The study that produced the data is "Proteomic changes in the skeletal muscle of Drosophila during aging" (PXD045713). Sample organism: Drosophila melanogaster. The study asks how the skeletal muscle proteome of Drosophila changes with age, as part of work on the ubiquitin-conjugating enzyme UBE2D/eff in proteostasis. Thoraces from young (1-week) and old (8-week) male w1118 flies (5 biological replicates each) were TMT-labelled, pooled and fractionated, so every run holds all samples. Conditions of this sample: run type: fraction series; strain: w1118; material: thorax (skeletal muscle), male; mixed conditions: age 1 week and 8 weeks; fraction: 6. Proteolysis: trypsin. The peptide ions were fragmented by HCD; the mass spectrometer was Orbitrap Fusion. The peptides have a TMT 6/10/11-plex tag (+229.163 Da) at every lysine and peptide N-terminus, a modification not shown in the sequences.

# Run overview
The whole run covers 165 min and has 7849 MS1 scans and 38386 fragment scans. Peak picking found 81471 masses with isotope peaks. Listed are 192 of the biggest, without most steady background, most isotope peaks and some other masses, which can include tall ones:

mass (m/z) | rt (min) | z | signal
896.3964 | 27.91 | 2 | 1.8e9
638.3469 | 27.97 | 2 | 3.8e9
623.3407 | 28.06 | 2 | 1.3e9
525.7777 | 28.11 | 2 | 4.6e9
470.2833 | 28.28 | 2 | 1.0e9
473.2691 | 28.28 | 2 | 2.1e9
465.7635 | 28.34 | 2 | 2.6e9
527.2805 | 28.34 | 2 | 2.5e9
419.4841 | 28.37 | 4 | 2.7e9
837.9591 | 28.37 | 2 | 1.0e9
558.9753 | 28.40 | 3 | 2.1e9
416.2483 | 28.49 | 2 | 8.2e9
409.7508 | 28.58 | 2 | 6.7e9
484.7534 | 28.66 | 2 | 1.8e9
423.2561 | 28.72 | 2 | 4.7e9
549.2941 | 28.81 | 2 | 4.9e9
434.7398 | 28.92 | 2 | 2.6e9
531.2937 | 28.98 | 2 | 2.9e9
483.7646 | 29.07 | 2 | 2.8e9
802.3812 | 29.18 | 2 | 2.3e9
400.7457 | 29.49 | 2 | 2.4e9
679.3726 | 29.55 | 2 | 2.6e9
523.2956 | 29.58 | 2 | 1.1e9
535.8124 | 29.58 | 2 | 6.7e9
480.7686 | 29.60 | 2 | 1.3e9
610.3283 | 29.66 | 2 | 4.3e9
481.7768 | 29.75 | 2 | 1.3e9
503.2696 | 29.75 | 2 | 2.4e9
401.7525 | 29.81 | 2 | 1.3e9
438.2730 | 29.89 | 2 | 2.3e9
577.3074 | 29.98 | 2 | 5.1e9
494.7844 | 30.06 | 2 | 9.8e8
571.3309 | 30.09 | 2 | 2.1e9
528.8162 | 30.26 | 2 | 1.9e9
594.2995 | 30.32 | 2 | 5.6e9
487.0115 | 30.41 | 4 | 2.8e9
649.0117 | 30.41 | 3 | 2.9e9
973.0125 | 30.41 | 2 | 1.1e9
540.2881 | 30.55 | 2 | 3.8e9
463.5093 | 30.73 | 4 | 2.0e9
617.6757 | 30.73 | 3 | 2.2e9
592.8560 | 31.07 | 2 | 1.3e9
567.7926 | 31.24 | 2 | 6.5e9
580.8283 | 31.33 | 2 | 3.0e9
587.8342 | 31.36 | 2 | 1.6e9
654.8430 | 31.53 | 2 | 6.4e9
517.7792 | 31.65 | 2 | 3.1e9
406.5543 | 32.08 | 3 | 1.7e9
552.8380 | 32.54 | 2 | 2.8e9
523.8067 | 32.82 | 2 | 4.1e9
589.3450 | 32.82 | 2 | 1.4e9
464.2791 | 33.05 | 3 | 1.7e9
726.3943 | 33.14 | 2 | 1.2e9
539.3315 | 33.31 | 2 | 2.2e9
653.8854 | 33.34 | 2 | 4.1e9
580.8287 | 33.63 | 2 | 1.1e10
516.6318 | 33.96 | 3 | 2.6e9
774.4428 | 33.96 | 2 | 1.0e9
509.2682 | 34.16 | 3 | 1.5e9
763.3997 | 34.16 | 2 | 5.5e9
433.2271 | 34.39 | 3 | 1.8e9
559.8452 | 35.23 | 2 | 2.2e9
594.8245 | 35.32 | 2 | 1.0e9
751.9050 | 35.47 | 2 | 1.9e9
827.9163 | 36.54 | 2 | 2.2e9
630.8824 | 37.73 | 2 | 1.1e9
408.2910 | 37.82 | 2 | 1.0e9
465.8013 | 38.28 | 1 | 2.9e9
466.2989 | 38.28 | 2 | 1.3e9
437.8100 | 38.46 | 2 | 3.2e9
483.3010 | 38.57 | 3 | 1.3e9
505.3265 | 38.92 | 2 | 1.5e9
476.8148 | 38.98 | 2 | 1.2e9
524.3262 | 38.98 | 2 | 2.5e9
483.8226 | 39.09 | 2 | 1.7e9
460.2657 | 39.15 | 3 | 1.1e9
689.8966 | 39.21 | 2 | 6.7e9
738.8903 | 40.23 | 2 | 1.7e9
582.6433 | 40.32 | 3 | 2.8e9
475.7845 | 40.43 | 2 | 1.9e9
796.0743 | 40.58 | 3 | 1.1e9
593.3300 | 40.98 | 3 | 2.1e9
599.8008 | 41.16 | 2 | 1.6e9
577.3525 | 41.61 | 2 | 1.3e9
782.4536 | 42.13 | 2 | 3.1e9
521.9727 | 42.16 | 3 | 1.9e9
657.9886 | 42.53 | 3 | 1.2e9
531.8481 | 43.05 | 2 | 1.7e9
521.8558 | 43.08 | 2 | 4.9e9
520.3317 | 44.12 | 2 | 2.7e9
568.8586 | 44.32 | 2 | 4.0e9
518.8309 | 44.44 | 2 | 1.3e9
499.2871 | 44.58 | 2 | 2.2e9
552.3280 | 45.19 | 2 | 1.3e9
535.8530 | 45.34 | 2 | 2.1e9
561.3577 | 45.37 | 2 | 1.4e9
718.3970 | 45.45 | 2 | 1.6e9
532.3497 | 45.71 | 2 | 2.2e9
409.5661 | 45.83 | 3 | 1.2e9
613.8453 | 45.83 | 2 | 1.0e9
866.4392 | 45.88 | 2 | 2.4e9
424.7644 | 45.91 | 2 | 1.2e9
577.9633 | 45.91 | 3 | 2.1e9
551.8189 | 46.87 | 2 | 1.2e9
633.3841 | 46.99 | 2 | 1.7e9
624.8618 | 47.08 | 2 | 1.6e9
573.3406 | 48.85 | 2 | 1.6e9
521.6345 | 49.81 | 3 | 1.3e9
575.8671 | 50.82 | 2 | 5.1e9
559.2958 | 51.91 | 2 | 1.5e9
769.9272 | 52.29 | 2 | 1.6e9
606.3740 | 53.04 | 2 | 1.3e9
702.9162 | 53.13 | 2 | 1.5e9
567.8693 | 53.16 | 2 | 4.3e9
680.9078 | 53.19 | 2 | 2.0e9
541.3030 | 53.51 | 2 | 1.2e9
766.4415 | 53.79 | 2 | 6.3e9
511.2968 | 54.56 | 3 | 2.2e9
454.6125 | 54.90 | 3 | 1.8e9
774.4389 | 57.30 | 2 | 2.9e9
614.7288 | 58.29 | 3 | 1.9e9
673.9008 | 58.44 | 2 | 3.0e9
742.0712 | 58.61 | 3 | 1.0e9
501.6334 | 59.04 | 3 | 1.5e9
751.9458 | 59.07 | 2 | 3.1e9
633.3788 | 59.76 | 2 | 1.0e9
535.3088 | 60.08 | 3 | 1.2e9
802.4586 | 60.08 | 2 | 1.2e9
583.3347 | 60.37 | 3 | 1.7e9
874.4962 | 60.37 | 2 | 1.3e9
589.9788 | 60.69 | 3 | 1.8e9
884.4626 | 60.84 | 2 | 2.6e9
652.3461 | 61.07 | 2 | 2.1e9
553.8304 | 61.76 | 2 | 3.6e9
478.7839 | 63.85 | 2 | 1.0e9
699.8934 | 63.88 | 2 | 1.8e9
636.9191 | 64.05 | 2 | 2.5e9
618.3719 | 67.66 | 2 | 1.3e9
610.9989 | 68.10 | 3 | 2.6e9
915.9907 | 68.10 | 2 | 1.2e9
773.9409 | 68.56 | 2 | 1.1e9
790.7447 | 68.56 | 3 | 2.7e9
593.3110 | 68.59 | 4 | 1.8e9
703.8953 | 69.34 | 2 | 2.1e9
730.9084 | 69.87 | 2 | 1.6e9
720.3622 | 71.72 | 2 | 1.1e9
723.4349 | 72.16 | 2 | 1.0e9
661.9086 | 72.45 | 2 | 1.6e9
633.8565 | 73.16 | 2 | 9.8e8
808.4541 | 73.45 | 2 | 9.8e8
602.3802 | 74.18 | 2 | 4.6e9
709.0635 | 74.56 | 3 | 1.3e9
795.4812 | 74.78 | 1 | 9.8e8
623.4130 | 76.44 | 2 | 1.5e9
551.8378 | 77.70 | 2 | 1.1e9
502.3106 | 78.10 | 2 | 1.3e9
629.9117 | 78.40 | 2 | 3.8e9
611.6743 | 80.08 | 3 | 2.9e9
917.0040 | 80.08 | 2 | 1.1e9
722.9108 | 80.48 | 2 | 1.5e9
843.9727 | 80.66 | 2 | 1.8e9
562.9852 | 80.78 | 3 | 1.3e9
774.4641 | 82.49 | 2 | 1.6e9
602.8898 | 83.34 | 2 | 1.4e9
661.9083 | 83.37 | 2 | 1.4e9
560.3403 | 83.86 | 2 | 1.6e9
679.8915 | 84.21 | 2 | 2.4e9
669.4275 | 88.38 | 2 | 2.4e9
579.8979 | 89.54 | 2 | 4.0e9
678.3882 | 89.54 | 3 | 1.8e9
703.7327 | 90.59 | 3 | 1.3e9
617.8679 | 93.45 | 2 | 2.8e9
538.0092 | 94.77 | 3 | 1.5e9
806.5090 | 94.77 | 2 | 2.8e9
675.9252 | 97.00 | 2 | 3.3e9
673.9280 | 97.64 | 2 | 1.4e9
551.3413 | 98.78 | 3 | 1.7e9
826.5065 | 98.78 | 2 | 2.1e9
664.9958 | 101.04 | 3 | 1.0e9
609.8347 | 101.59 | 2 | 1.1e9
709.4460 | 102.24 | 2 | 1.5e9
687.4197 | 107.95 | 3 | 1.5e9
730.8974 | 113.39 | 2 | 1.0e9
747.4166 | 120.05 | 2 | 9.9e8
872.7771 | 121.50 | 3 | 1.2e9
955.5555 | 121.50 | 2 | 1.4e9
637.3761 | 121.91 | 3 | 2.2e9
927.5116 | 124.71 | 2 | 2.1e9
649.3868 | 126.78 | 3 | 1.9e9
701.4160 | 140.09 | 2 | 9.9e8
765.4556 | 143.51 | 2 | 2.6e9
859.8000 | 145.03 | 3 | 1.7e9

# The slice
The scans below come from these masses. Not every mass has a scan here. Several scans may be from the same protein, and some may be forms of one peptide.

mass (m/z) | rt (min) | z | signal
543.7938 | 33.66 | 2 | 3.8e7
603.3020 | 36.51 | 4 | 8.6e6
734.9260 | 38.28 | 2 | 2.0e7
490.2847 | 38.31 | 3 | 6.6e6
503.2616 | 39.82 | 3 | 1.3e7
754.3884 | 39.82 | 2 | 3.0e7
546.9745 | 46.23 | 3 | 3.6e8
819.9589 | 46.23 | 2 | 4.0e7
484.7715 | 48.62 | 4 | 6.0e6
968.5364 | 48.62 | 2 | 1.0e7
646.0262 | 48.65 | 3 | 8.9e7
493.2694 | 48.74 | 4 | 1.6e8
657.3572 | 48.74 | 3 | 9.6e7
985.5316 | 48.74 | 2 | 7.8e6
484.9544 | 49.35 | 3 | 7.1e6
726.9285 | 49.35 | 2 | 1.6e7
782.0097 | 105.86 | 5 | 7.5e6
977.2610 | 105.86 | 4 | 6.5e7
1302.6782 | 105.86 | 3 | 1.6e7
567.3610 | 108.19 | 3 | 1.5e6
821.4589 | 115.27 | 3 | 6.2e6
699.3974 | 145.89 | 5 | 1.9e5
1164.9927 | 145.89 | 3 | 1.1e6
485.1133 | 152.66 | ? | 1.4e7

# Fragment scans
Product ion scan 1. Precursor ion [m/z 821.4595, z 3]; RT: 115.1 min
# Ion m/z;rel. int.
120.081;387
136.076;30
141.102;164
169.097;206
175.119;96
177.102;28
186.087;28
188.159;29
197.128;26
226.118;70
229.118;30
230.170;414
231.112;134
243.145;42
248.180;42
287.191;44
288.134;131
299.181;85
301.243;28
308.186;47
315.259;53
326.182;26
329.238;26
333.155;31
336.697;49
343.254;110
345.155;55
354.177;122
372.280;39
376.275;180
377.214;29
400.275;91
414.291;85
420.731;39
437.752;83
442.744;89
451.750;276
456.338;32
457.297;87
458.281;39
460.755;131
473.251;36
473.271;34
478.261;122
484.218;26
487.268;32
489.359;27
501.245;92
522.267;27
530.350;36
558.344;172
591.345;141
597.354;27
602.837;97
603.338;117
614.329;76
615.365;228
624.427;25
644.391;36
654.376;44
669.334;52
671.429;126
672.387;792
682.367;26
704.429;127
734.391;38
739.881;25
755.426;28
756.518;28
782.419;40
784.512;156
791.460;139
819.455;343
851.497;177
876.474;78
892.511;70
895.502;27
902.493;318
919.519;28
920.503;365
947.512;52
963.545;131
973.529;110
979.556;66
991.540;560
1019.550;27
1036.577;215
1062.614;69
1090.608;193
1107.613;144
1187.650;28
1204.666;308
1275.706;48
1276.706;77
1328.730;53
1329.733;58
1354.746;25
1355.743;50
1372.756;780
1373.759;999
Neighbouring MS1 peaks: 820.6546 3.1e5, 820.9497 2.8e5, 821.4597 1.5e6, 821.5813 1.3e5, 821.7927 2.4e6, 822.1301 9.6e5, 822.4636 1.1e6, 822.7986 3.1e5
Candidate sequences:
1. GLGTGGFTAVPAPAGQFIITTTR (0.99)
Interpreted peaks: imm F at 120.081, internal PA-CO at 141.102, internal PA at 169.097, y1 at 175.119, internal GQ at 186.087, internal VP at 197.128, internal PAG at 226.118, intact tag at 230.170, b1 at 287.191, internal GQF at 333.155, internal PAGQ at 354.177, a2 at 372.280, y3 at 377.214, b2 at 400.275, b3 at 457.297, y4 at 478.261, internal PAGQF at 501.245, internal PAPAGQ at 522.267, a4 at 530.350, b4 at 558.344, y5 at 591.345, b5-H2O at 597.354, y11^2+ at 602.837, y11^2+ isotope at 603.338, internal PAGQFI at 614.329, b5 at 615.365, a6 at 644.391, b6-H2O at 654.376, b6 at 672.387, y6 at 704.429, a7 at 791.460, b7 at 819.455, y7 at 851.497, a8 at 892.511, b8-H2O at 902.493, b8 at 920.503, a9 at 963.545, b9-H2O at 973.529, y8 at 979.556, b9 at 991.540, y9-NH3 at 1019.550, y9 at 1036.577, a10 at 1062.614, b10 at 1090.608, y10 at 1107.613, y11 at 1204.666, y12 at 1275.706, y13-H2O at 1354.746, b13 at 1355.743, y13 at 1372.756, y13 isotope at 1373.759

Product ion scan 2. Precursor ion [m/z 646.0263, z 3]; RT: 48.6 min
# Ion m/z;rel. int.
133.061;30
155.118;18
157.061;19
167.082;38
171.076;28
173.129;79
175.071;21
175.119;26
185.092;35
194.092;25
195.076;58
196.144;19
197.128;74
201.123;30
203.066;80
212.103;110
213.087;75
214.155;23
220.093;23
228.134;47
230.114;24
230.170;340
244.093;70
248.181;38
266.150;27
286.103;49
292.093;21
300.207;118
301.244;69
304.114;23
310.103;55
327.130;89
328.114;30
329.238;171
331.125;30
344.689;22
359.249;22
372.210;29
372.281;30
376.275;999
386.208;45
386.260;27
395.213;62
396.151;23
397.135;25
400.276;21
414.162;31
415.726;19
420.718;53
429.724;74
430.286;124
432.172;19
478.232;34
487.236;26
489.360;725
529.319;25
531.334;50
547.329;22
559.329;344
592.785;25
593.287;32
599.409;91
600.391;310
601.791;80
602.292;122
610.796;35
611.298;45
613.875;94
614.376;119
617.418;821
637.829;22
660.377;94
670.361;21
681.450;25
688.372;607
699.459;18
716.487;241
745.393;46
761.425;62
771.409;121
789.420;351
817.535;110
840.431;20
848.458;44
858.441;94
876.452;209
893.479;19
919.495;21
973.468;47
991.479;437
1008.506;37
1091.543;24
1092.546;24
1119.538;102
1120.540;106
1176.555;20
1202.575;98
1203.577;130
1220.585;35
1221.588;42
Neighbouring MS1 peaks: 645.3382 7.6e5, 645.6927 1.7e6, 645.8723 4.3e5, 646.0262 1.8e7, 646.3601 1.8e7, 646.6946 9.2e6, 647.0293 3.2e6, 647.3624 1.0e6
Candidate sequences:
1. VTEETSDQTVQLK (0.99)
Interpreted peaks: internal TV-CO at 173.129, internal SD-CO at 175.071, internal TV at 201.123, internal SD at 203.066, internal QT-H2O at 212.103, internal VQ at 228.134, internal QT at 230.114, intact tag at 230.170, internal DQ at 244.093, internal TSD-H2O at 286.103, a1 at 301.244, internal TSD at 304.114, b1 at 329.238, internal SDQ at 331.125, y1-NH3 at 359.249, y1 at 376.275, b2 at 430.286, internal TSDQ at 432.172, y2 at 489.360, a3 at 531.334, b3 at 559.329, y3-H2O at 599.409, y3-NH3 at 600.391, y3 at 617.418, a4 at 660.377, b4-H2O at 670.361, b4 at 688.372, y4-NH3 at 699.459, y4 at 716.487, a5 at 761.425, b5-H2O at 771.409, b5 at 789.420, y5 at 817.535, a6 at 848.458, b6-H2O at 858.441, b6 at 876.452, b7-H2O at 973.468, b7 at 991.479, a8 at 1091.543, a8 isotope at 1092.546, b8 at 1119.538, b8 isotope at 1120.540, b9-H2O at 1202.575, b9-H2O isotope at 1203.577, b9 at 1220.585, b9 isotope at 1221.588

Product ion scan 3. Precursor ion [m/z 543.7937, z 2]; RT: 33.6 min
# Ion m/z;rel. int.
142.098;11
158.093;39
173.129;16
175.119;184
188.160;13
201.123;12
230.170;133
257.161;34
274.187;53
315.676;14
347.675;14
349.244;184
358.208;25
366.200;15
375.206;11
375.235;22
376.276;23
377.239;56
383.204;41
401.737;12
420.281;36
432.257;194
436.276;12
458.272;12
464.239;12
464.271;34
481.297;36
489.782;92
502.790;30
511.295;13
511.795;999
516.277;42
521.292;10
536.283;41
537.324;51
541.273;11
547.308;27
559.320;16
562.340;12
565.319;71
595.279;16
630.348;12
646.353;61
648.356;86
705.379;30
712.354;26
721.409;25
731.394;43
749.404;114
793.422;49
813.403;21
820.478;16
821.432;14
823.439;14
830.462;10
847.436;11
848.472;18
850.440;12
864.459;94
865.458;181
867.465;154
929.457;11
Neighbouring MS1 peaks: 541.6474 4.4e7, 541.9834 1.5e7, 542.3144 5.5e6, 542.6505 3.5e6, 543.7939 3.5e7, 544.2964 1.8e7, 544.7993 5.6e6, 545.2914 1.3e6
Candidate sequences:
1. FSTM(+15.99)TVR (0.99)
Interpreted peaks: y1-NH3 at 158.093, y1 at 175.119, intact tag at 230.170, y2-NH3 at 257.161, y2 at 274.187, a1 at 349.244, y3-NH3 at 358.208, y3 at 375.235, b1 at 377.239, a2 at 436.276, y4-CH4SO at 458.272, b2 at 464.271, precursor-CH4SO^2+ at 511.795, a3 at 537.324, b3-H2O at 547.308, y5-CH4SO at 559.320, b3 at 565.319, y6-CH4SO at 646.353, b4-CH4SO at 648.356, b4 at 712.354, b5-CH4SO at 749.404, b5 at 813.403, b6-CH4SO at 848.472

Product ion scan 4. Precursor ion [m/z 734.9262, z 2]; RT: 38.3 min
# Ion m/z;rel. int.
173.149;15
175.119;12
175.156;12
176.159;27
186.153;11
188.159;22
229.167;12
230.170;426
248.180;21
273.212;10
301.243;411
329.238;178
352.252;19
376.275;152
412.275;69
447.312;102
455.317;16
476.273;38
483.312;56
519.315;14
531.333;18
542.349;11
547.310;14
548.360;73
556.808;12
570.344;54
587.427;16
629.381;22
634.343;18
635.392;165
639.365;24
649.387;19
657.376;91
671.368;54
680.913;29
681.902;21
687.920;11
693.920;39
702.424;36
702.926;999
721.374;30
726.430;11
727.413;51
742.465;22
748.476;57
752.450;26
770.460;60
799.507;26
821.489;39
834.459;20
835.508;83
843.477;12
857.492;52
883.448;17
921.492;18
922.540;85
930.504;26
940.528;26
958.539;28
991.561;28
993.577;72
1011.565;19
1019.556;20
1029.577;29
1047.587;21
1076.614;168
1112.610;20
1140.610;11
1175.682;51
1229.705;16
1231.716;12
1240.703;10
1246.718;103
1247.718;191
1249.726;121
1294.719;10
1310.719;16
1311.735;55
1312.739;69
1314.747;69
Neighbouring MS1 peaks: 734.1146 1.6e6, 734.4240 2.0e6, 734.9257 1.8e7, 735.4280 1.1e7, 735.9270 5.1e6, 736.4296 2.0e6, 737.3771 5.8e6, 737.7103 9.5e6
Candidate sequences:
1. VM(+15.99)ASSISTAK (0.99)
Interpreted peaks: intact tag at 230.170, a1 at 301.243, b1 at 329.238, y1 at 376.275, b2-CH4SO at 412.275, y2 at 447.312, b2 at 476.273, b3-CH4SO at 483.312, a3 at 519.315, y3-NH3 at 531.333, b3 at 547.310, y3 at 548.360, b4-CH4SO at 570.344, b4 at 634.343, y4 at 635.392, b5-CH4SO at 657.376, precursor-CH4SO^2+ at 702.926, b5 at 721.374, y5 at 748.476, b6-CH4SO at 770.460, b6 at 834.459, y6 at 835.508, b7-CH4SO at 857.492, b7 at 921.492, y7 at 922.540, b8-CH4SO at 958.539, y8 at 993.577, b9-CH4SO at 1029.577, y9-CH4SO at 1076.614, y9 at 1140.610

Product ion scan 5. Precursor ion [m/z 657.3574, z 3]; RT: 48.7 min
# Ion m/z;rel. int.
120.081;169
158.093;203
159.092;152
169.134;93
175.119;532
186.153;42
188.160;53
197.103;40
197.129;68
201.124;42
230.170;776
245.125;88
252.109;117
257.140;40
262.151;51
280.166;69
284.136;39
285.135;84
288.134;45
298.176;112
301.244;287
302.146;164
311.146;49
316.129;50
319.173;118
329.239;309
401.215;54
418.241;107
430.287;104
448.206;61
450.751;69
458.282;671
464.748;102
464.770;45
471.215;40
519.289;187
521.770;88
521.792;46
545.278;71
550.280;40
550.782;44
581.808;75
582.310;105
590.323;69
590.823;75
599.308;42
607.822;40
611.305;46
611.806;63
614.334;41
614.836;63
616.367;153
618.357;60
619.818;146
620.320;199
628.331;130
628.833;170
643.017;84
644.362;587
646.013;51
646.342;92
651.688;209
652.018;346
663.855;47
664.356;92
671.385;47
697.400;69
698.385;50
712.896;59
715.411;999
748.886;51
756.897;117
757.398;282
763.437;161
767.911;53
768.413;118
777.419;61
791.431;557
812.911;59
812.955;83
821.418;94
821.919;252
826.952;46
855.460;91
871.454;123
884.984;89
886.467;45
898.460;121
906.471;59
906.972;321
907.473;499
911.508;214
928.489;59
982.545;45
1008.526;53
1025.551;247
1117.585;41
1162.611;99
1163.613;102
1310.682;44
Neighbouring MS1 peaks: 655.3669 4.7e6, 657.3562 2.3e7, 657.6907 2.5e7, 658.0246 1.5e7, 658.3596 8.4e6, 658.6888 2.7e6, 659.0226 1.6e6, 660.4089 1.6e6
Candidate sequences:
1. VEWFHNGRPVTVGSR (0.99)
Interpreted peaks: imm F at 120.081, y1-NH3 at 158.093, imm W at 159.092, internal PV-CO at 169.134, y1 at 175.119, internal PV at 197.129, internal VT at 201.124, intact tag at 230.170, y2-NH3 at 245.125, internal HN at 252.109, internal FH-CO at 257.140, y2 at 262.151, internal PVT-H2O at 280.166, internal FH at 285.135, internal EW-CO at 288.134, internal PVT at 298.176, a1 at 301.244, y3-NH3 at 302.146, internal EW at 316.129, y3 at 319.173, b1 at 329.239, y4-NH3 at 401.215, y4 at 418.241, a2 at 430.287, b2 at 458.282, b5^2+ at 464.748, y9^2+ at 464.770, internal WFH at 471.215, y5 at 519.289, b6^2+ at 521.770, y10^2+ at 521.792, b7^2+ at 550.280, b7^2+ isotope at 550.782, y11-NH3^2+ at 581.808, y11-NH3^2+ isotope at 582.310, y11^2+ at 590.323, y11^2+ isotope at 590.823, a3 at 616.367, y6 at 618.357, b8-NH3^2+ at 619.818, b8-NH3^2+ isotope at 620.320, b8^2+ at 628.331, b8^2+ isotope at 628.833, b3 at 644.362, precursor-NH3^3+ at 651.688, precursor-NH3^3+ isotope at 652.018, y12^2+ at 663.855, y7-H2O at 697.400, y7-NH3 at 698.385, y7 at 715.411, y13^2+ at 756.897, a4 at 763.437, b11-H2O^2+ at 767.911, b4 at 791.431, y14-NH3^2+ at 812.911, y14^2+ at 821.418, y9-NH3 at 911.508, b5 at 928.489, y10-NH3 at 1025.551, y11-NH3 at 1162.611, y11-NH3 isotope at 1163.613

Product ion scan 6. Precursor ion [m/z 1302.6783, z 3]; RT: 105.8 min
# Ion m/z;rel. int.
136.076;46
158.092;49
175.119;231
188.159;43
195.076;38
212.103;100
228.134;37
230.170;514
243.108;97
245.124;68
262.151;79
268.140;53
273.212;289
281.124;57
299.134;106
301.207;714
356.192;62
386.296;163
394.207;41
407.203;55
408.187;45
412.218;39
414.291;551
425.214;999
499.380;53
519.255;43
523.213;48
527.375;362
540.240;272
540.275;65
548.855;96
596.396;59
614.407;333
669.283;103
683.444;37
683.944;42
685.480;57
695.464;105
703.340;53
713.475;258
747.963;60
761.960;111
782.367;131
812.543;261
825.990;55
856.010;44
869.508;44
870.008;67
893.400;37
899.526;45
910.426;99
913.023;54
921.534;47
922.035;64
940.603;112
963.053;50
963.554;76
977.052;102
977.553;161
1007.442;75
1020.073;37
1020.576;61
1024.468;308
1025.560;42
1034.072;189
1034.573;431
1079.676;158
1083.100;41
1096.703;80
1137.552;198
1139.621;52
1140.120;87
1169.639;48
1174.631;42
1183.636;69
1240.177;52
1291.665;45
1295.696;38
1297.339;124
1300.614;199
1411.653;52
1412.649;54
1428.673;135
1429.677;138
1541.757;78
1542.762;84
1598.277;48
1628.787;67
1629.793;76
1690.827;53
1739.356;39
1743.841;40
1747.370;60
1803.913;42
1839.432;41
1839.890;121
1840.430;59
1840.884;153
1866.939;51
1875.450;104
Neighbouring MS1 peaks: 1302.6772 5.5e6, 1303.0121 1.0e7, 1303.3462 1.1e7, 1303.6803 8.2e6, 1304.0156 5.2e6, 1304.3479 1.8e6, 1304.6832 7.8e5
Candidate sequences:
1. AILSVVQRPSIEQSSQNPNSLQYINQLEDYSR (0.99)
Interpreted peaks: imm Y at 136.076, y1-NH3 at 158.092, y1 at 175.119, internal NP at 212.103, internal VQ at 228.134, intact tag at 230.170, internal QN at 243.108, y2-NH3 at 245.124, y2 at 262.151, a1 at 273.212, internal PNS-H2O at 281.124, internal PNS at 299.134, b1 at 301.207, internal INQ at 356.192, a2 at 386.296, y3-H2O at 407.203, y3-NH3 at 408.187, internal PNSL at 412.218, b2 at 414.291, y3 at 425.214, a3 at 499.380, internal QYIN at 519.255, y4-NH3 at 523.213, b3 at 527.375, y4 at 540.240, internal PNSLQ at 540.275, b8^2+ at 548.855, b4-H2O at 596.396, b4 at 614.407, y5 at 669.283, a5 at 685.480, b5-H2O at 695.464, internal PNSLQY at 703.340, b5 at 713.475, b12^2+ at 761.960, y6 at 782.367, b6 at 812.543, b13^2+ at 825.990, b14^2+ at 869.508, b14^2+ isotope at 870.008, y7-NH3 at 893.400, y7 at 910.426, b15^2+ at 913.023, b7 at 940.603, b16^2+ at 977.052, b16^2+ isotope at 977.553, y8-NH3 at 1007.442, y8 at 1024.468, b17-NH3^2+ at 1025.560, b17^2+ at 1034.072, b17^2+ isotope at 1034.573, b8-NH3 at 1079.676, b8 at 1096.703, y9 at 1137.552, b19^2+ at 1139.621, b19^2+ isotope at 1140.120, b20-NH3^2+ at 1174.631, y10 at 1300.614, y11-NH3 at 1411.653, y11-NH3 isotope at 1412.649, y11 at 1428.673, y11 isotope at 1429.677, y12 at 1541.757, y12 isotope at 1542.762, y13 at 1628.787, y13 isotope at 1629.793, y15 at 1839.890, y15 isotope at 1840.884

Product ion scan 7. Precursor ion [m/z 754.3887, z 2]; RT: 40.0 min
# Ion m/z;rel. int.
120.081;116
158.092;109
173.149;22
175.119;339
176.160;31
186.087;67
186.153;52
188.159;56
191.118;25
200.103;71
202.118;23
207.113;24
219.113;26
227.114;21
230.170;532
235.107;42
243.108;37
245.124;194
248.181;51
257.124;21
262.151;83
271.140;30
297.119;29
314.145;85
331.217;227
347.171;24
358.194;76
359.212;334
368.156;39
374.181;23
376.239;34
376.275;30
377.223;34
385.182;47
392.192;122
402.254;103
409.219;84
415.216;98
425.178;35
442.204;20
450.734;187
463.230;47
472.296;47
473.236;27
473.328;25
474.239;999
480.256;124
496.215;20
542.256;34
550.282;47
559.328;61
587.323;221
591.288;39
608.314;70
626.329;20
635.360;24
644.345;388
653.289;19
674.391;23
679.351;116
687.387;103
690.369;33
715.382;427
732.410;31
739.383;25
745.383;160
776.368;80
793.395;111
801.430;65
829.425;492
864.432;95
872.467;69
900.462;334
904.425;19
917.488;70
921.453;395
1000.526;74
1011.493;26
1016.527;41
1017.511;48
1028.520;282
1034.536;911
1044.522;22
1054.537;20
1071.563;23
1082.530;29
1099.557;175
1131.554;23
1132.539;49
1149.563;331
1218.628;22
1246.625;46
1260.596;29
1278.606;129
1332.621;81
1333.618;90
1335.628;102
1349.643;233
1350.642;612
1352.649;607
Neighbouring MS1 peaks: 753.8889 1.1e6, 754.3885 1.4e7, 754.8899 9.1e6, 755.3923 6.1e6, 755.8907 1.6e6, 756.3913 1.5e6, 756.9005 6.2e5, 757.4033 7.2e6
Candidate sequences:
1. EDLGANAQAFSR (0.99)
Interpreted peaks: imm F at 120.081, y1-NH3 at 158.092, y1 at 175.119, internal AN at 186.087, internal AF-CO at 191.118, internal AQ at 200.103, internal FS-CO at 207.113, internal AF at 219.113, intact tag at 230.170, internal FS at 235.107, internal GAN at 243.108, y2-NH3 at 245.124, internal ANA at 257.124, y2 at 262.151, internal AQA at 271.140, internal NAQ at 314.145, a1 at 331.217, internal QAF at 347.171, b1 at 359.212, internal ANAQ at 385.182, y3-NH3 at 392.192, y3 at 409.219, y4-NH3 at 463.230, b2 at 474.239, y4 at 480.256, a3 at 559.328, b3 at 587.323, y5-NH3 at 591.288, y5 at 608.314, b4-H2O at 626.329, b4 at 644.345, y6 at 679.351, a5 at 687.387, b5 at 715.382, precursor-H2O^2+ at 745.383, y7-NH3 at 776.368, y7 at 793.395, a6 at 801.430, b6 at 829.425, y8 at 864.432, a7 at 872.467, b7 at 900.462, y9-NH3 at 904.425, y9 at 921.453, a8 at 1000.526, b8-NH3 at 1011.493, y10-H2O at 1016.527, y10-NH3 at 1017.511, b8 at 1028.520, y10 at 1034.536, a9 at 1071.563, b9-NH3 at 1082.530, b9 at 1099.557, y11-H2O at 1131.554, y11-NH3 at 1132.539, y11 at 1149.563, a10 at 1218.628, b10 at 1246.625

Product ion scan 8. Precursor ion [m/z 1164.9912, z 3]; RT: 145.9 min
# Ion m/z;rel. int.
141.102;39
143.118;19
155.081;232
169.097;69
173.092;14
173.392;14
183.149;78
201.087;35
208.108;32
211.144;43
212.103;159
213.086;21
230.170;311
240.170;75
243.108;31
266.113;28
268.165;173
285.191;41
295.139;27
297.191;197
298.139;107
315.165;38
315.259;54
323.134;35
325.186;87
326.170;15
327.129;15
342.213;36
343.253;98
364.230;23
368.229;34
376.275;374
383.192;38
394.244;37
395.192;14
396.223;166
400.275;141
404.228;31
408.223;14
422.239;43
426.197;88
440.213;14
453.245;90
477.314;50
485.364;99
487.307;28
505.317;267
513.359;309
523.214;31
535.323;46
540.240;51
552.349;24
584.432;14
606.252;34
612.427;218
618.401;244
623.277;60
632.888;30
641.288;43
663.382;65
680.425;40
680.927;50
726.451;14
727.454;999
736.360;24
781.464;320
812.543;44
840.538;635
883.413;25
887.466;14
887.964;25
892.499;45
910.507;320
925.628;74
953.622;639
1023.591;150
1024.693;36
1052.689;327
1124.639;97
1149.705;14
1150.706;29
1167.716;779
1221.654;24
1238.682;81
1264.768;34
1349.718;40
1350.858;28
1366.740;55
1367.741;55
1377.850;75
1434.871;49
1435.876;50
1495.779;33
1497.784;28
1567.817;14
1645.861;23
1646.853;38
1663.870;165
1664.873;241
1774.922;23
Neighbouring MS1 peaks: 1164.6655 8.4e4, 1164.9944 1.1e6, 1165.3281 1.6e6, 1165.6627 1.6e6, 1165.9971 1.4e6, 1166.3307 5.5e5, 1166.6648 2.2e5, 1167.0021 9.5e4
Candidate sequences:
1. LGIVDLLVDPLGPGLQPAEQNTIEYLEK (0.99)
Interpreted peaks: internal PA-CO at 141.102, internal GP at 155.081, internal PA at 169.097, internal AE-CO at 173.092, internal PL-CO at 183.149, internal AE at 201.087, internal PL at 211.144, internal GPG at 212.103, internal DP at 213.086, intact tag at 230.170, internal QN at 243.108, internal PLG at 268.165, internal PAE at 298.139, a1 at 315.259, internal LGPG at 325.186, internal DPL at 326.170, b1 at 343.253, y1 at 376.275, internal DPLG at 383.192, internal PGLQ at 396.223, b2 at 400.275, internal PLGPG at 422.239, internal QPAE at 426.197, a3 at 485.364, y2-H2O at 487.307, y2 at 505.317, b3 at 513.359, internal PLGPGL at 535.323, internal PAEQN at 540.240, a4 at 584.432, b4 at 612.427, y3 at 618.401, internal PAEQNT at 641.288, b5 at 727.454, y4 at 781.464, a6 at 812.543, b6 at 840.538, y13-H2O^2+ at 887.466, y13-H2O^2+ isotope at 887.964, y5-H2O at 892.499, y5 at 910.507, a7 at 925.628, b7 at 953.622, y6 at 1023.591, a8 at 1024.693, b8 at 1052.689, y7 at 1124.639, b9-H2O at 1149.705, b9 at 1167.716, y8-NH3 at 1221.654, y8 at 1238.682, b10 at 1264.768, y9-NH3 at 1349.718, y9 at 1366.740, y9 isotope at 1367.741, b11 at 1377.850, b12 at 1434.871, b12 isotope at 1435.876, y10 at 1495.779, y12-H2O at 1645.861, y12-NH3 at 1646.853, y12 at 1663.870, y12 isotope at 1664.873

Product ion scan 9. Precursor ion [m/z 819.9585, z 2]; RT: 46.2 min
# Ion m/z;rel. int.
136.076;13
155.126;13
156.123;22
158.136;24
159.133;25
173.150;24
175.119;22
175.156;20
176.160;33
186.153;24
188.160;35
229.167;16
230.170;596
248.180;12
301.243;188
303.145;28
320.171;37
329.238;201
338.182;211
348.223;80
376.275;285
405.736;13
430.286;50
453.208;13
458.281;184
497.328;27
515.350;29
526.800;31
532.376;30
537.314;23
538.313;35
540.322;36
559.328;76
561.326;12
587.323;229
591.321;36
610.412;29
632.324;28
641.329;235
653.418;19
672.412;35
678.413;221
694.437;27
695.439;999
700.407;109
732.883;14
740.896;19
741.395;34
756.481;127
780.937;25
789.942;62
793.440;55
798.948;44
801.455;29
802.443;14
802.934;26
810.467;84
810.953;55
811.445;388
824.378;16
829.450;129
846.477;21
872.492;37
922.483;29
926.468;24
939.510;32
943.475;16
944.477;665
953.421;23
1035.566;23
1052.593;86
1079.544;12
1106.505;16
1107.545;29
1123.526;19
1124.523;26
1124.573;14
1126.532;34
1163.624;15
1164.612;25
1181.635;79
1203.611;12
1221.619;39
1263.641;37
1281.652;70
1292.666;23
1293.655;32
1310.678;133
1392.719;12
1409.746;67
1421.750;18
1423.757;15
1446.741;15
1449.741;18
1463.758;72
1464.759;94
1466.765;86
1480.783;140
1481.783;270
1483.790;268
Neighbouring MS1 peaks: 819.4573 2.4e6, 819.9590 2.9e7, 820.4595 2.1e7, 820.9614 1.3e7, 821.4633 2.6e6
Candidate sequences:
1. VEELEDYRK (0.99)
Interpreted peaks: imm Y at 136.076, intact tag at 230.170, a1 at 301.243, internal YR at 320.171, b1 at 329.238, y1 at 376.275, y4^2+ at 405.736, a2 at 430.286, b2 at 458.281, y2-NH3 at 515.350, y6^2+ at 526.800, y2 at 532.376, a3 at 559.328, b3 at 587.323, y7^2+ at 591.321, b8^2+ at 632.324, a4 at 672.412, y3-NH3 at 678.413, y3 at 695.439, b4 at 700.407, y4-NH3 at 793.440, a5 at 801.455, y4 at 810.467, precursor-H2O^2+ at 810.953, precursor-NH3^2+ at 811.445, b5 at 829.450, y5-NH3 at 922.483, b6-H2O at 926.468, y5 at 939.510, b6 at 944.477, y6-NH3 at 1035.566, y6 at 1052.593, a7 at 1079.544, b7 at 1107.545, y7-H2O at 1163.624, y7-NH3 at 1164.612, y7 at 1181.635, b8 at 1263.641, y8-H2O at 1292.666, y8-NH3 at 1293.655, y8 at 1310.678

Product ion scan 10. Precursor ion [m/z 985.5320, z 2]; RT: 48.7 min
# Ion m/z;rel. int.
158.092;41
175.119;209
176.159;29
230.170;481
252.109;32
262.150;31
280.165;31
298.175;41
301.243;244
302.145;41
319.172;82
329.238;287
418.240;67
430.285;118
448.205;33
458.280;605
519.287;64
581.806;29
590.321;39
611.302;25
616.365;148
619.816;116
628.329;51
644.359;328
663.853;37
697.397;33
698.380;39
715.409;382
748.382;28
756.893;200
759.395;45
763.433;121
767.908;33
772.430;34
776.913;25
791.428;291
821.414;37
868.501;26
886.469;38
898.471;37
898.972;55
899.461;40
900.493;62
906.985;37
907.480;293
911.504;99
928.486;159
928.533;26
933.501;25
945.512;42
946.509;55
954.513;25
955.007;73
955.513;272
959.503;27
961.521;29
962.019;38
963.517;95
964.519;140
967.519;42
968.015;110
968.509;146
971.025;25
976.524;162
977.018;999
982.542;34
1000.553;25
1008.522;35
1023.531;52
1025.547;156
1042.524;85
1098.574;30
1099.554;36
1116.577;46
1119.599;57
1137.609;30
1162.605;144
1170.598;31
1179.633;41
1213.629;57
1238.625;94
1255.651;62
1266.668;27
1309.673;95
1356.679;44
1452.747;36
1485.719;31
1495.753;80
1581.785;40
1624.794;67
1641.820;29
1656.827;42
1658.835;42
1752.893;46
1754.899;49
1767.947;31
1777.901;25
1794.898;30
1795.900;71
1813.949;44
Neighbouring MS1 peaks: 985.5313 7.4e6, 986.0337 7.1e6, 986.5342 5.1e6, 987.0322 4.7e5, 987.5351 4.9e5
The same neutral mass as scan 5, at another charge and at about the same time. Shared peaks include scan 5's y3, y4, y5, y7, y11^2+, y12^2+, y13^2+ and y14^2+.
Candidate sequences:
1. VEWFHNGRPVTVGSR (0.99)
Interpreted peaks: y1-NH3 at 158.092, y1 at 175.119, intact tag at 230.170, internal HN at 252.109, y2 at 262.150, internal PVT-H2O at 280.165, internal PVT at 298.175, a1 at 301.243, y3-NH3 at 302.145, y3 at 319.172, b1 at 329.238, y4 at 418.240, a2 at 430.285, b2 at 458.280, y5 at 519.287, y11-NH3^2+ at 581.806, y11^2+ at 590.321, a3 at 616.365, b8-NH3^2+ at 619.816, b8^2+ at 628.329, b3 at 644.359, y12^2+ at 663.853, y7-H2O at 697.397, y7-NH3 at 698.380, y7 at 715.409, y13-NH3^2+ at 748.382, y13^2+ at 756.893, a4 at 763.433, b11-H2O^2+ at 767.908, b11^2+ at 776.913, b4 at 791.428, y14^2+ at 821.414, b14^2+ at 898.471, b14^2+ isotope at 898.972, a5 at 900.493, y9-NH3 at 911.504, b5 at 928.486, y9 at 928.533, precursor-H2O^2+ at 976.524, precursor-NH3^2+ at 977.018, y10-NH3 at 1025.547, b6 at 1042.524, b7 at 1099.554, y11-NH3 at 1162.605, y11 at 1179.633, b8-NH3 at 1238.625, b8 at 1255.651, y12-NH3 at 1309.673, y13-NH3 at 1495.753, y14-NH3 at 1624.794, y14 at 1641.820

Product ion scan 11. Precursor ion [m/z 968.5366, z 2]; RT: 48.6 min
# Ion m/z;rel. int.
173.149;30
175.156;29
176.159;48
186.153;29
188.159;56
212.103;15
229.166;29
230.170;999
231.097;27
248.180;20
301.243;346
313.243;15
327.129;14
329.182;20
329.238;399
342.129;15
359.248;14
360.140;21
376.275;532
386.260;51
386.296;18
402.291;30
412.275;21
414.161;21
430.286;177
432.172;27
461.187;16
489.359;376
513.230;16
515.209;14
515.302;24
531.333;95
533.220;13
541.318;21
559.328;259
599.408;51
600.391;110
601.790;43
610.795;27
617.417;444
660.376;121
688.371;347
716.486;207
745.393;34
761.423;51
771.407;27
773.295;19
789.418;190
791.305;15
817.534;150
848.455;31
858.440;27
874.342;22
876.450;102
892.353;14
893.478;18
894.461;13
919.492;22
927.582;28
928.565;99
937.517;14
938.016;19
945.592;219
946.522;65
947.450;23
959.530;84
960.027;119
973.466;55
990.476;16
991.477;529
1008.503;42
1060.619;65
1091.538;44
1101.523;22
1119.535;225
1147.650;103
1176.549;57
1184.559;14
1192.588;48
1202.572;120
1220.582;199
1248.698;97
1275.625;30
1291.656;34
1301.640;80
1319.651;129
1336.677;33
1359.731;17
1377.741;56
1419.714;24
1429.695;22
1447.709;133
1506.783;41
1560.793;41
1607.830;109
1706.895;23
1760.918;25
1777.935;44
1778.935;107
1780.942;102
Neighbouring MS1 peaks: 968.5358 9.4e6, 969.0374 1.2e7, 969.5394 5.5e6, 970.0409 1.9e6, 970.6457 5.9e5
The same neutral mass as scan 2, in a different charge state and at about the same time. Recurring here: that scan's b7, b8, b9, y1, y2, y3, y4 and y5.
Candidate sequences:
1. VTEETSDQTVQLK (0.99)
Interpreted peaks: intact tag at 230.170, internal TE at 231.097, a1 at 301.243, internal QTV at 329.182, b1 at 329.238, internal TEE-H2O at 342.129, y1-NH3 at 359.248, internal TEE at 360.140, y1 at 376.275, a2 at 402.291, b2-H2O at 412.275, b2 at 430.286, internal TSDQ at 432.172, internal TEET at 461.187, y2 at 489.359, a3 at 531.333, b3-H2O at 541.318, b3 at 559.328, y3-H2O at 599.408, y3-NH3 at 600.391, y3 at 617.417, a4 at 660.376, b4 at 688.371, y4 at 716.486, a5 at 761.423, b5-H2O at 771.407, b5 at 789.418, y5 at 817.534, a6 at 848.455, b6-H2O at 858.440, b6 at 876.450, y6-H2O at 927.582, y6-NH3 at 928.565, y6 at 945.592, precursor-H2O^2+ at 959.530, precursor-NH3^2+ at 960.027, b7-H2O at 973.466, b7 at 991.477, y7 at 1060.619, a8 at 1091.538, b8-H2O at 1101.523, b8 at 1119.535, y8 at 1147.650, a9 at 1192.588, b9-H2O at 1202.572, b9 at 1220.582, y9 at 1248.698, a10 at 1291.656, b10-H2O at 1301.640, b10 at 1319.651, y10-H2O at 1359.731, y10 at 1377.741, a11 at 1419.714, b11-H2O at 1429.695, b11 at 1447.709, y11 at 1506.783, b12 at 1560.793, y12 at 1607.830

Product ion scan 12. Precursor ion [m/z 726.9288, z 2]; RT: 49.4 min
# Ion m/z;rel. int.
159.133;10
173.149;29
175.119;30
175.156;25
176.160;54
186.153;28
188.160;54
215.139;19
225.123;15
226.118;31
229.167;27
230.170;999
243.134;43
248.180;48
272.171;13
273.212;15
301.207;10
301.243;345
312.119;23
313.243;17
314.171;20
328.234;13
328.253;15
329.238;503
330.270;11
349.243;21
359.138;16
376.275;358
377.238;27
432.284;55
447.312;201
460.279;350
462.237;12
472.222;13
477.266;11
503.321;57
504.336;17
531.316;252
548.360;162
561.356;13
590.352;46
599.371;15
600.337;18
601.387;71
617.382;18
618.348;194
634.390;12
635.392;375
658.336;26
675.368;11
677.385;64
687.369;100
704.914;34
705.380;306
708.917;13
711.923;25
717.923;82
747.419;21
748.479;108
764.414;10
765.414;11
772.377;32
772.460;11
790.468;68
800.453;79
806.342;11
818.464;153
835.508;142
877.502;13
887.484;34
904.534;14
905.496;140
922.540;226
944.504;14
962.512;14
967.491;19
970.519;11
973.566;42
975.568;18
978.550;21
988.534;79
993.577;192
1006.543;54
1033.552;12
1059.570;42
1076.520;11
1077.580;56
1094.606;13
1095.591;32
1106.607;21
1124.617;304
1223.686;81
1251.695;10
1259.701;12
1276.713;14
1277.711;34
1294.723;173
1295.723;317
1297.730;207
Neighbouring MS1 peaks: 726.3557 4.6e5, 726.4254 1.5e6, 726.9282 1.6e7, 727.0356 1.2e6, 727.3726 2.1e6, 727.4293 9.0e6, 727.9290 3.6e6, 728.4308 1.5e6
Compared with scan 4, the neutral mass is about 15.99 Da lighter. The peaks in common include scan 4's y1, y2, y3, y4, y5, y6, y7 and y8. Shifted by that mass: that scan's b2 to 460.279, b3 to 531.316, b4 to 618.348, b5 to 705.380, b6 to 818.464.
Candidate sequences:
1. VMASSISTAK (0.99)
Interpreted peaks: intact tag at 230.170, a1 at 301.243, b1 at 329.238, y1 at 376.275, a2 at 432.284, y2 at 447.312, b2 at 460.279, a3 at 503.321, b3 at 531.316, y3 at 548.360, a4 at 590.352, b4-H2O at 600.337, y4-H2O at 617.382, b4 at 618.348, y4 at 635.392, a5 at 677.385, b5-H2O at 687.369, b5 at 705.380, precursor-H2O^2+ at 717.923, y5 at 748.479, a6 at 790.468, b6-H2O at 800.453, b6 at 818.464, y6 at 835.508, a7 at 877.502, b7-H2O at 887.484, y7-H2O at 904.534, b7 at 905.496, y7 at 922.540, y8-H2O at 975.568, a8 at 978.550, b8-H2O at 988.534, y8 at 993.577, b8 at 1006.543, b9-H2O at 1059.570, b9 at 1077.580, y9-H2O at 1106.607, y9 at 1124.617

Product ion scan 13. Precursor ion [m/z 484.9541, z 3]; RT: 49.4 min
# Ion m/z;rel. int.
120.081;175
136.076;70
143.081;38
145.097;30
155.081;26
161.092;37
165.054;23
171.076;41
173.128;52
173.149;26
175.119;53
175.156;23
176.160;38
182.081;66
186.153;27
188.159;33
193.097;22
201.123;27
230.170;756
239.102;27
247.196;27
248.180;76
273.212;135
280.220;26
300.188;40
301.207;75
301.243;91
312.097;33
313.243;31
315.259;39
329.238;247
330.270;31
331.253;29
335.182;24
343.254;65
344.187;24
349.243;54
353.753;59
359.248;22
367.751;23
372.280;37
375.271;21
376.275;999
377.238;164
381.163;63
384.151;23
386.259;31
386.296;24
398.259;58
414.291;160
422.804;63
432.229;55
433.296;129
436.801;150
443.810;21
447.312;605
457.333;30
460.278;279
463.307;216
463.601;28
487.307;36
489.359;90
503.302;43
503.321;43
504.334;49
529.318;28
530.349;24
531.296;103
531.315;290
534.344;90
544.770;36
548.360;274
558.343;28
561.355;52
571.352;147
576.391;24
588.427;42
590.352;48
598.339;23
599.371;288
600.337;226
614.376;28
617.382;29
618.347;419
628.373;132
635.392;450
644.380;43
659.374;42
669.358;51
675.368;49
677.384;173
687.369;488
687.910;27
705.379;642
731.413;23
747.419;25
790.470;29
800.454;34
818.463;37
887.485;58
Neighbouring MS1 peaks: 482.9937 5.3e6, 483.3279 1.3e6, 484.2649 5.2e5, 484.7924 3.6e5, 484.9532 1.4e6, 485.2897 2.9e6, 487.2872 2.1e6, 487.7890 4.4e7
Same neutral mass as scan 12, in a different charge state and at about the same time. Shared peaks include that scan's b3, b4, b5, b6, y1, y2, y3 and y4.
Candidate sequences:
1. VMASSISTAK (0.99)
Interpreted peaks: internal SI-CO at 173.128, internal SI at 201.123, intact tag at 230.170, a1 at 301.243, b1 at 329.238, y1-NH3 at 359.248, y1 at 376.275, y2 at 447.312, b2 at 460.278, a3 at 503.321, y3-H2O at 530.349, b3 at 531.315, y3 at 548.360, a4 at 590.352, b4-H2O at 600.337, y4-H2O at 617.382, b4 at 618.347, y4 at 635.392, a5 at 677.384, b5-H2O at 687.369, b5 at 705.379, a6 at 790.470, b6-H2O at 800.454, b6 at 818.463, b7-H2O at 887.485

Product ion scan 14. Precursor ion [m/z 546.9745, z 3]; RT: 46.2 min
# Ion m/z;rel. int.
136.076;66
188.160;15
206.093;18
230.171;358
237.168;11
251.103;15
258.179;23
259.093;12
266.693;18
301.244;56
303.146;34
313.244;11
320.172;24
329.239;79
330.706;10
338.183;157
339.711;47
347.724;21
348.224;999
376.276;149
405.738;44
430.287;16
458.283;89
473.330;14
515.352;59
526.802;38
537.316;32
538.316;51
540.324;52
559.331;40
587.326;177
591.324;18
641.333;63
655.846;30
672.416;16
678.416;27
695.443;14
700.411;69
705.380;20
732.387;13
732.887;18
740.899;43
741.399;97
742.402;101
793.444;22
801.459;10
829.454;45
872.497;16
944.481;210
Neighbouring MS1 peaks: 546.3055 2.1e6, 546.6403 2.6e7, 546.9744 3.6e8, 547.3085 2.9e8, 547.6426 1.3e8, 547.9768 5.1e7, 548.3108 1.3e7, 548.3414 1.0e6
Same neutral mass as scan 9, at another charge and at about the same time. Shared peaks include that scan's b4, b5, b6, y1, y3, y4^2+, y6^2+ and y7^2+.
Candidate sequences:
1. VEELEDYRK (0.99)
Interpreted peaks: imm Y at 136.076, intact tag at 230.171, y2-NH3^2+ at 258.179, internal EE at 259.093, y2^2+ at 266.693, a1 at 301.244, internal YR at 320.172, b1 at 329.239, y3-NH3^2+ at 339.711, y3^2+ at 348.224, y1 at 376.276, y4^2+ at 405.738, a2 at 430.287, b2 at 458.283, y2-NH3 at 515.352, y6^2+ at 526.802, a3 at 559.331, b3 at 587.326, y7^2+ at 591.324, y8^2+ at 655.846, a4 at 672.416, y3-NH3 at 678.416, y3 at 695.443, b4 at 700.411, y4-NH3 at 793.444, a5 at 801.459, b5 at 829.454, b6 at 944.481

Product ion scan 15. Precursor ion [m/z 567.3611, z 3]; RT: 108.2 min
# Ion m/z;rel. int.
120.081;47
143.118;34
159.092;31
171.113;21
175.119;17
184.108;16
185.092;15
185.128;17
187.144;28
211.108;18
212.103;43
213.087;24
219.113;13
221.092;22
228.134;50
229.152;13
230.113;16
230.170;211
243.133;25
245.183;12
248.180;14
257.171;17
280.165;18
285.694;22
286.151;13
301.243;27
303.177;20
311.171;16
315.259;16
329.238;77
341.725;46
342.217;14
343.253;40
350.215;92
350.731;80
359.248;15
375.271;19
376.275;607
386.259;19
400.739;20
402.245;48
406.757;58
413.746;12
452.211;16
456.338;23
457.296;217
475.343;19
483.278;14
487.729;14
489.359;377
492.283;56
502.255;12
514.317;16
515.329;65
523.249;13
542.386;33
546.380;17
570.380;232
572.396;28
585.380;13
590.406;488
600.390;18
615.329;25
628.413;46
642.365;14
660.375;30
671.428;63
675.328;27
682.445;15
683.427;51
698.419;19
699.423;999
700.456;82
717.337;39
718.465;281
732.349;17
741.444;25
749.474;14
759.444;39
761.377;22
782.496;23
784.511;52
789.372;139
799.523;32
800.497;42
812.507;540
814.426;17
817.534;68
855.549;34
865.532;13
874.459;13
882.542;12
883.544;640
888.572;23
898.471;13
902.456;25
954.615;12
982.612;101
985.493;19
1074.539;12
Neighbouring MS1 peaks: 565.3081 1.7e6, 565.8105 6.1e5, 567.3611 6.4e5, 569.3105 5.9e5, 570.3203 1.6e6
Candidate sequences:
1. VQLELAVQTLK (0.99)
Interpreted peaks: internal AV-CO at 143.118, internal AV at 171.113, internal LA at 185.128, internal QT-H2O at 212.103, internal VQ at 228.134, internal QT at 230.113, intact tag at 230.170, internal LE at 243.133, y2^2+ at 245.183, a1 at 301.243, b1 at 329.238, y4-H2O^2+ at 350.731, y1-NH3 at 359.248, y1 at 376.275, b2 at 457.296, y2 at 489.359, a3 at 542.386, b3 at 570.380, y3-H2O at 572.396, y3 at 590.406, a4 at 671.428, b4 at 699.423, y4-H2O at 700.456, y4 at 718.465, a5 at 784.511, y5-H2O at 799.523, b5 at 812.507, y5 at 817.534, a6 at 855.549, b6-H2O at 865.532, b6 at 883.544, y6 at 888.572, a7 at 954.615, b7 at 982.612

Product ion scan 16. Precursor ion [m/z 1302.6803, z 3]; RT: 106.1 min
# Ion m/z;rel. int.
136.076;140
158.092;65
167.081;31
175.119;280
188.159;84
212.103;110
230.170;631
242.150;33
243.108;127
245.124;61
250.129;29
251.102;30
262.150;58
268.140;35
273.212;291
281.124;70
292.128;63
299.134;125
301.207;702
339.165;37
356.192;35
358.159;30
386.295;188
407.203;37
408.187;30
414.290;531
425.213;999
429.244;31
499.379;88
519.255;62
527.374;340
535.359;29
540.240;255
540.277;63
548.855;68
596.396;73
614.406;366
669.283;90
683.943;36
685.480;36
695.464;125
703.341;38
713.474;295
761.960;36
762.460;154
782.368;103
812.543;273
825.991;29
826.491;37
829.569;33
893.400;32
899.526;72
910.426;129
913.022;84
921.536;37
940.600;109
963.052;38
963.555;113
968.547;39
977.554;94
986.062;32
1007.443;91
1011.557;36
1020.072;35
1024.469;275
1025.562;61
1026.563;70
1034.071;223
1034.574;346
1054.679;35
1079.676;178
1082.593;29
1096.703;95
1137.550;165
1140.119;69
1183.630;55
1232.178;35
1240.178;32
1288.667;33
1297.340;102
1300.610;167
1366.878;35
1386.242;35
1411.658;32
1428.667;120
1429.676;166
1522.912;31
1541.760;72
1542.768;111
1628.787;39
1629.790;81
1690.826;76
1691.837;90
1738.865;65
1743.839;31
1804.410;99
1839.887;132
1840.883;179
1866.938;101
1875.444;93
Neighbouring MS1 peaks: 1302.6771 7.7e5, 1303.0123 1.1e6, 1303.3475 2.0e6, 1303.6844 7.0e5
Same precursor as scan 6 and at about the same time. The peaks in common include that scan's y7, y8, y9, y10, y11, y12, y13 and y15.
Candidate sequences:
1. AILSVVQRPSIEQSSQNPNSLQYINQLEDYSR (0.99)
Interpreted peaks: imm Y at 136.076, y1-NH3 at 158.092, y1 at 175.119, internal NP at 212.103, intact tag at 230.170, internal LQ at 242.150, internal QN at 243.108, y2-NH3 at 245.124, internal YS at 251.102, y2 at 262.150, a1 at 273.212, internal PNS-H2O at 281.124, internal QY at 292.128, internal PNS at 299.134, b1 at 301.207, internal INQ at 356.192, internal LED at 358.159, a2 at 386.295, y3-H2O at 407.203, y3-NH3 at 408.187, b2 at 414.290, y3 at 425.213, a3 at 499.379, internal QYIN at 519.255, b3 at 527.374, y4 at 540.240, internal PNSLQ at 540.277, b8^2+ at 548.855, b4-H2O at 596.396, b4 at 614.406, y5 at 669.283, a5 at 685.480, b5-H2O at 695.464, internal PNSLQY at 703.341, b5 at 713.474, b12^2+ at 761.960, y6 at 782.368, b6 at 812.543, b13^2+ at 825.991, b13^2+ isotope at 826.491, y7-NH3 at 893.400, y7 at 910.426, b15^2+ at 913.022, b7 at 940.600, y8-NH3 at 1007.443, y8 at 1024.469, b17-NH3^2+ at 1025.562, b17^2+ at 1034.071, b17^2+ isotope at 1034.574, b8-NH3 at 1079.676, b18^2+ at 1082.593, b8 at 1096.703, y9 at 1137.550, y10 at 1300.610, y11-NH3 at 1411.658, y11 at 1428.667, y11 isotope at 1429.676, b12 at 1522.912, y12 at 1541.760, y12 isotope at 1542.768, y13 at 1628.787, y15 at 1839.887, y15 isotope at 1840.883

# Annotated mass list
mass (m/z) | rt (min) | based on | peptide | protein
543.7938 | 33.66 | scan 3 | FSTM(+15.99)TVR | sls
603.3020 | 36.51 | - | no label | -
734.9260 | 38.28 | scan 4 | VM(+15.99)ASSISTAK | 3'(2'),5'-bisphosphate nucleotidase 1 (Q9VAG9)
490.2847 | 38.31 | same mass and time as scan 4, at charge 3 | VM(+15.99)ASSISTAK | 3'(2'),5'-bisphosphate nucleotidase 1 (Q9VAG9)
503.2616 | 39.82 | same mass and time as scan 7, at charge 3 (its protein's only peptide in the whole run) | EDLGANAQAFSR | GH25683p (Q9VXG9) (rests on one peptide)
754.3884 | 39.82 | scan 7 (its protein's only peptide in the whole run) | EDLGANAQAFSR | GH25683p (Q9VXG9) (rests on one peptide)
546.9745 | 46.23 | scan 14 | VEELEDYRK | sls
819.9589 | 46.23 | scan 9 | VEELEDYRK | sls
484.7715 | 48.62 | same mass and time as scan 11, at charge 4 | VTEETSDQTVQLK | a variant or close relative of sls
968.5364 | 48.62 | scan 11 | VTEETSDQTVQLK | a variant or close relative of sls
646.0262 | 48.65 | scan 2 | VTEETSDQTVQLK | a variant or close relative of sls
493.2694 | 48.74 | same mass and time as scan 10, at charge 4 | VEWFHNGRPVTVGSR | sls
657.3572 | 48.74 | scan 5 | VEWFHNGRPVTVGSR | sls
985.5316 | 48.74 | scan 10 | VEWFHNGRPVTVGSR | sls
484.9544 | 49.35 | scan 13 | VMASSISTAK | 3'(2'),5'-bisphosphate nucleotidase 1 (Q9VAG9)
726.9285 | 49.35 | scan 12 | VMASSISTAK | 3'(2'),5'-bisphosphate nucleotidase 1 (Q9VAG9)
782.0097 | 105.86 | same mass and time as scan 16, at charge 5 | AILSVVQRPSIEQSSQNPNSLQYINQLEDYSR | sls
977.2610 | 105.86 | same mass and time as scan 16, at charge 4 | AILSVVQRPSIEQSSQNPNSLQYINQLEDYSR | sls
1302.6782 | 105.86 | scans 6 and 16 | AILSVVQRPSIEQSSQNPNSLQYINQLEDYSR | sls
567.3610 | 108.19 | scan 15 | VQLELAVQTLK | mRpS22
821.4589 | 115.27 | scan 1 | GLGTGGFTAVPAPAGQFIITTTR | 3'(2'),5'-bisphosphate nucleotidase 1 (Q9VAG9)
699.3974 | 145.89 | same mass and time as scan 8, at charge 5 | LGIVDLLVDPLGPGLQPAEQNTIEYLEK | Mtpalpha
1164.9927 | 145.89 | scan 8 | LGIVDLLVDPLGPGLQPAEQNTIEYLEK | Mtpalpha
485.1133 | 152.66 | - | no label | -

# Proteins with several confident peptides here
- Scans 1, 4, 12 and 13: 2 peptides of 3'(2'),5'-bisphosphate nucleotidase 1 (Dmel\CG7789, Q9VAG9). These scans cover residues 11-20 and 170-192 of its 306 residues.
- Scans 2, 3, 5, 6, 9, 10, 11, 14 and 16: 5 peptides of Titin (sls, Q9I7U4) or of its close relatives.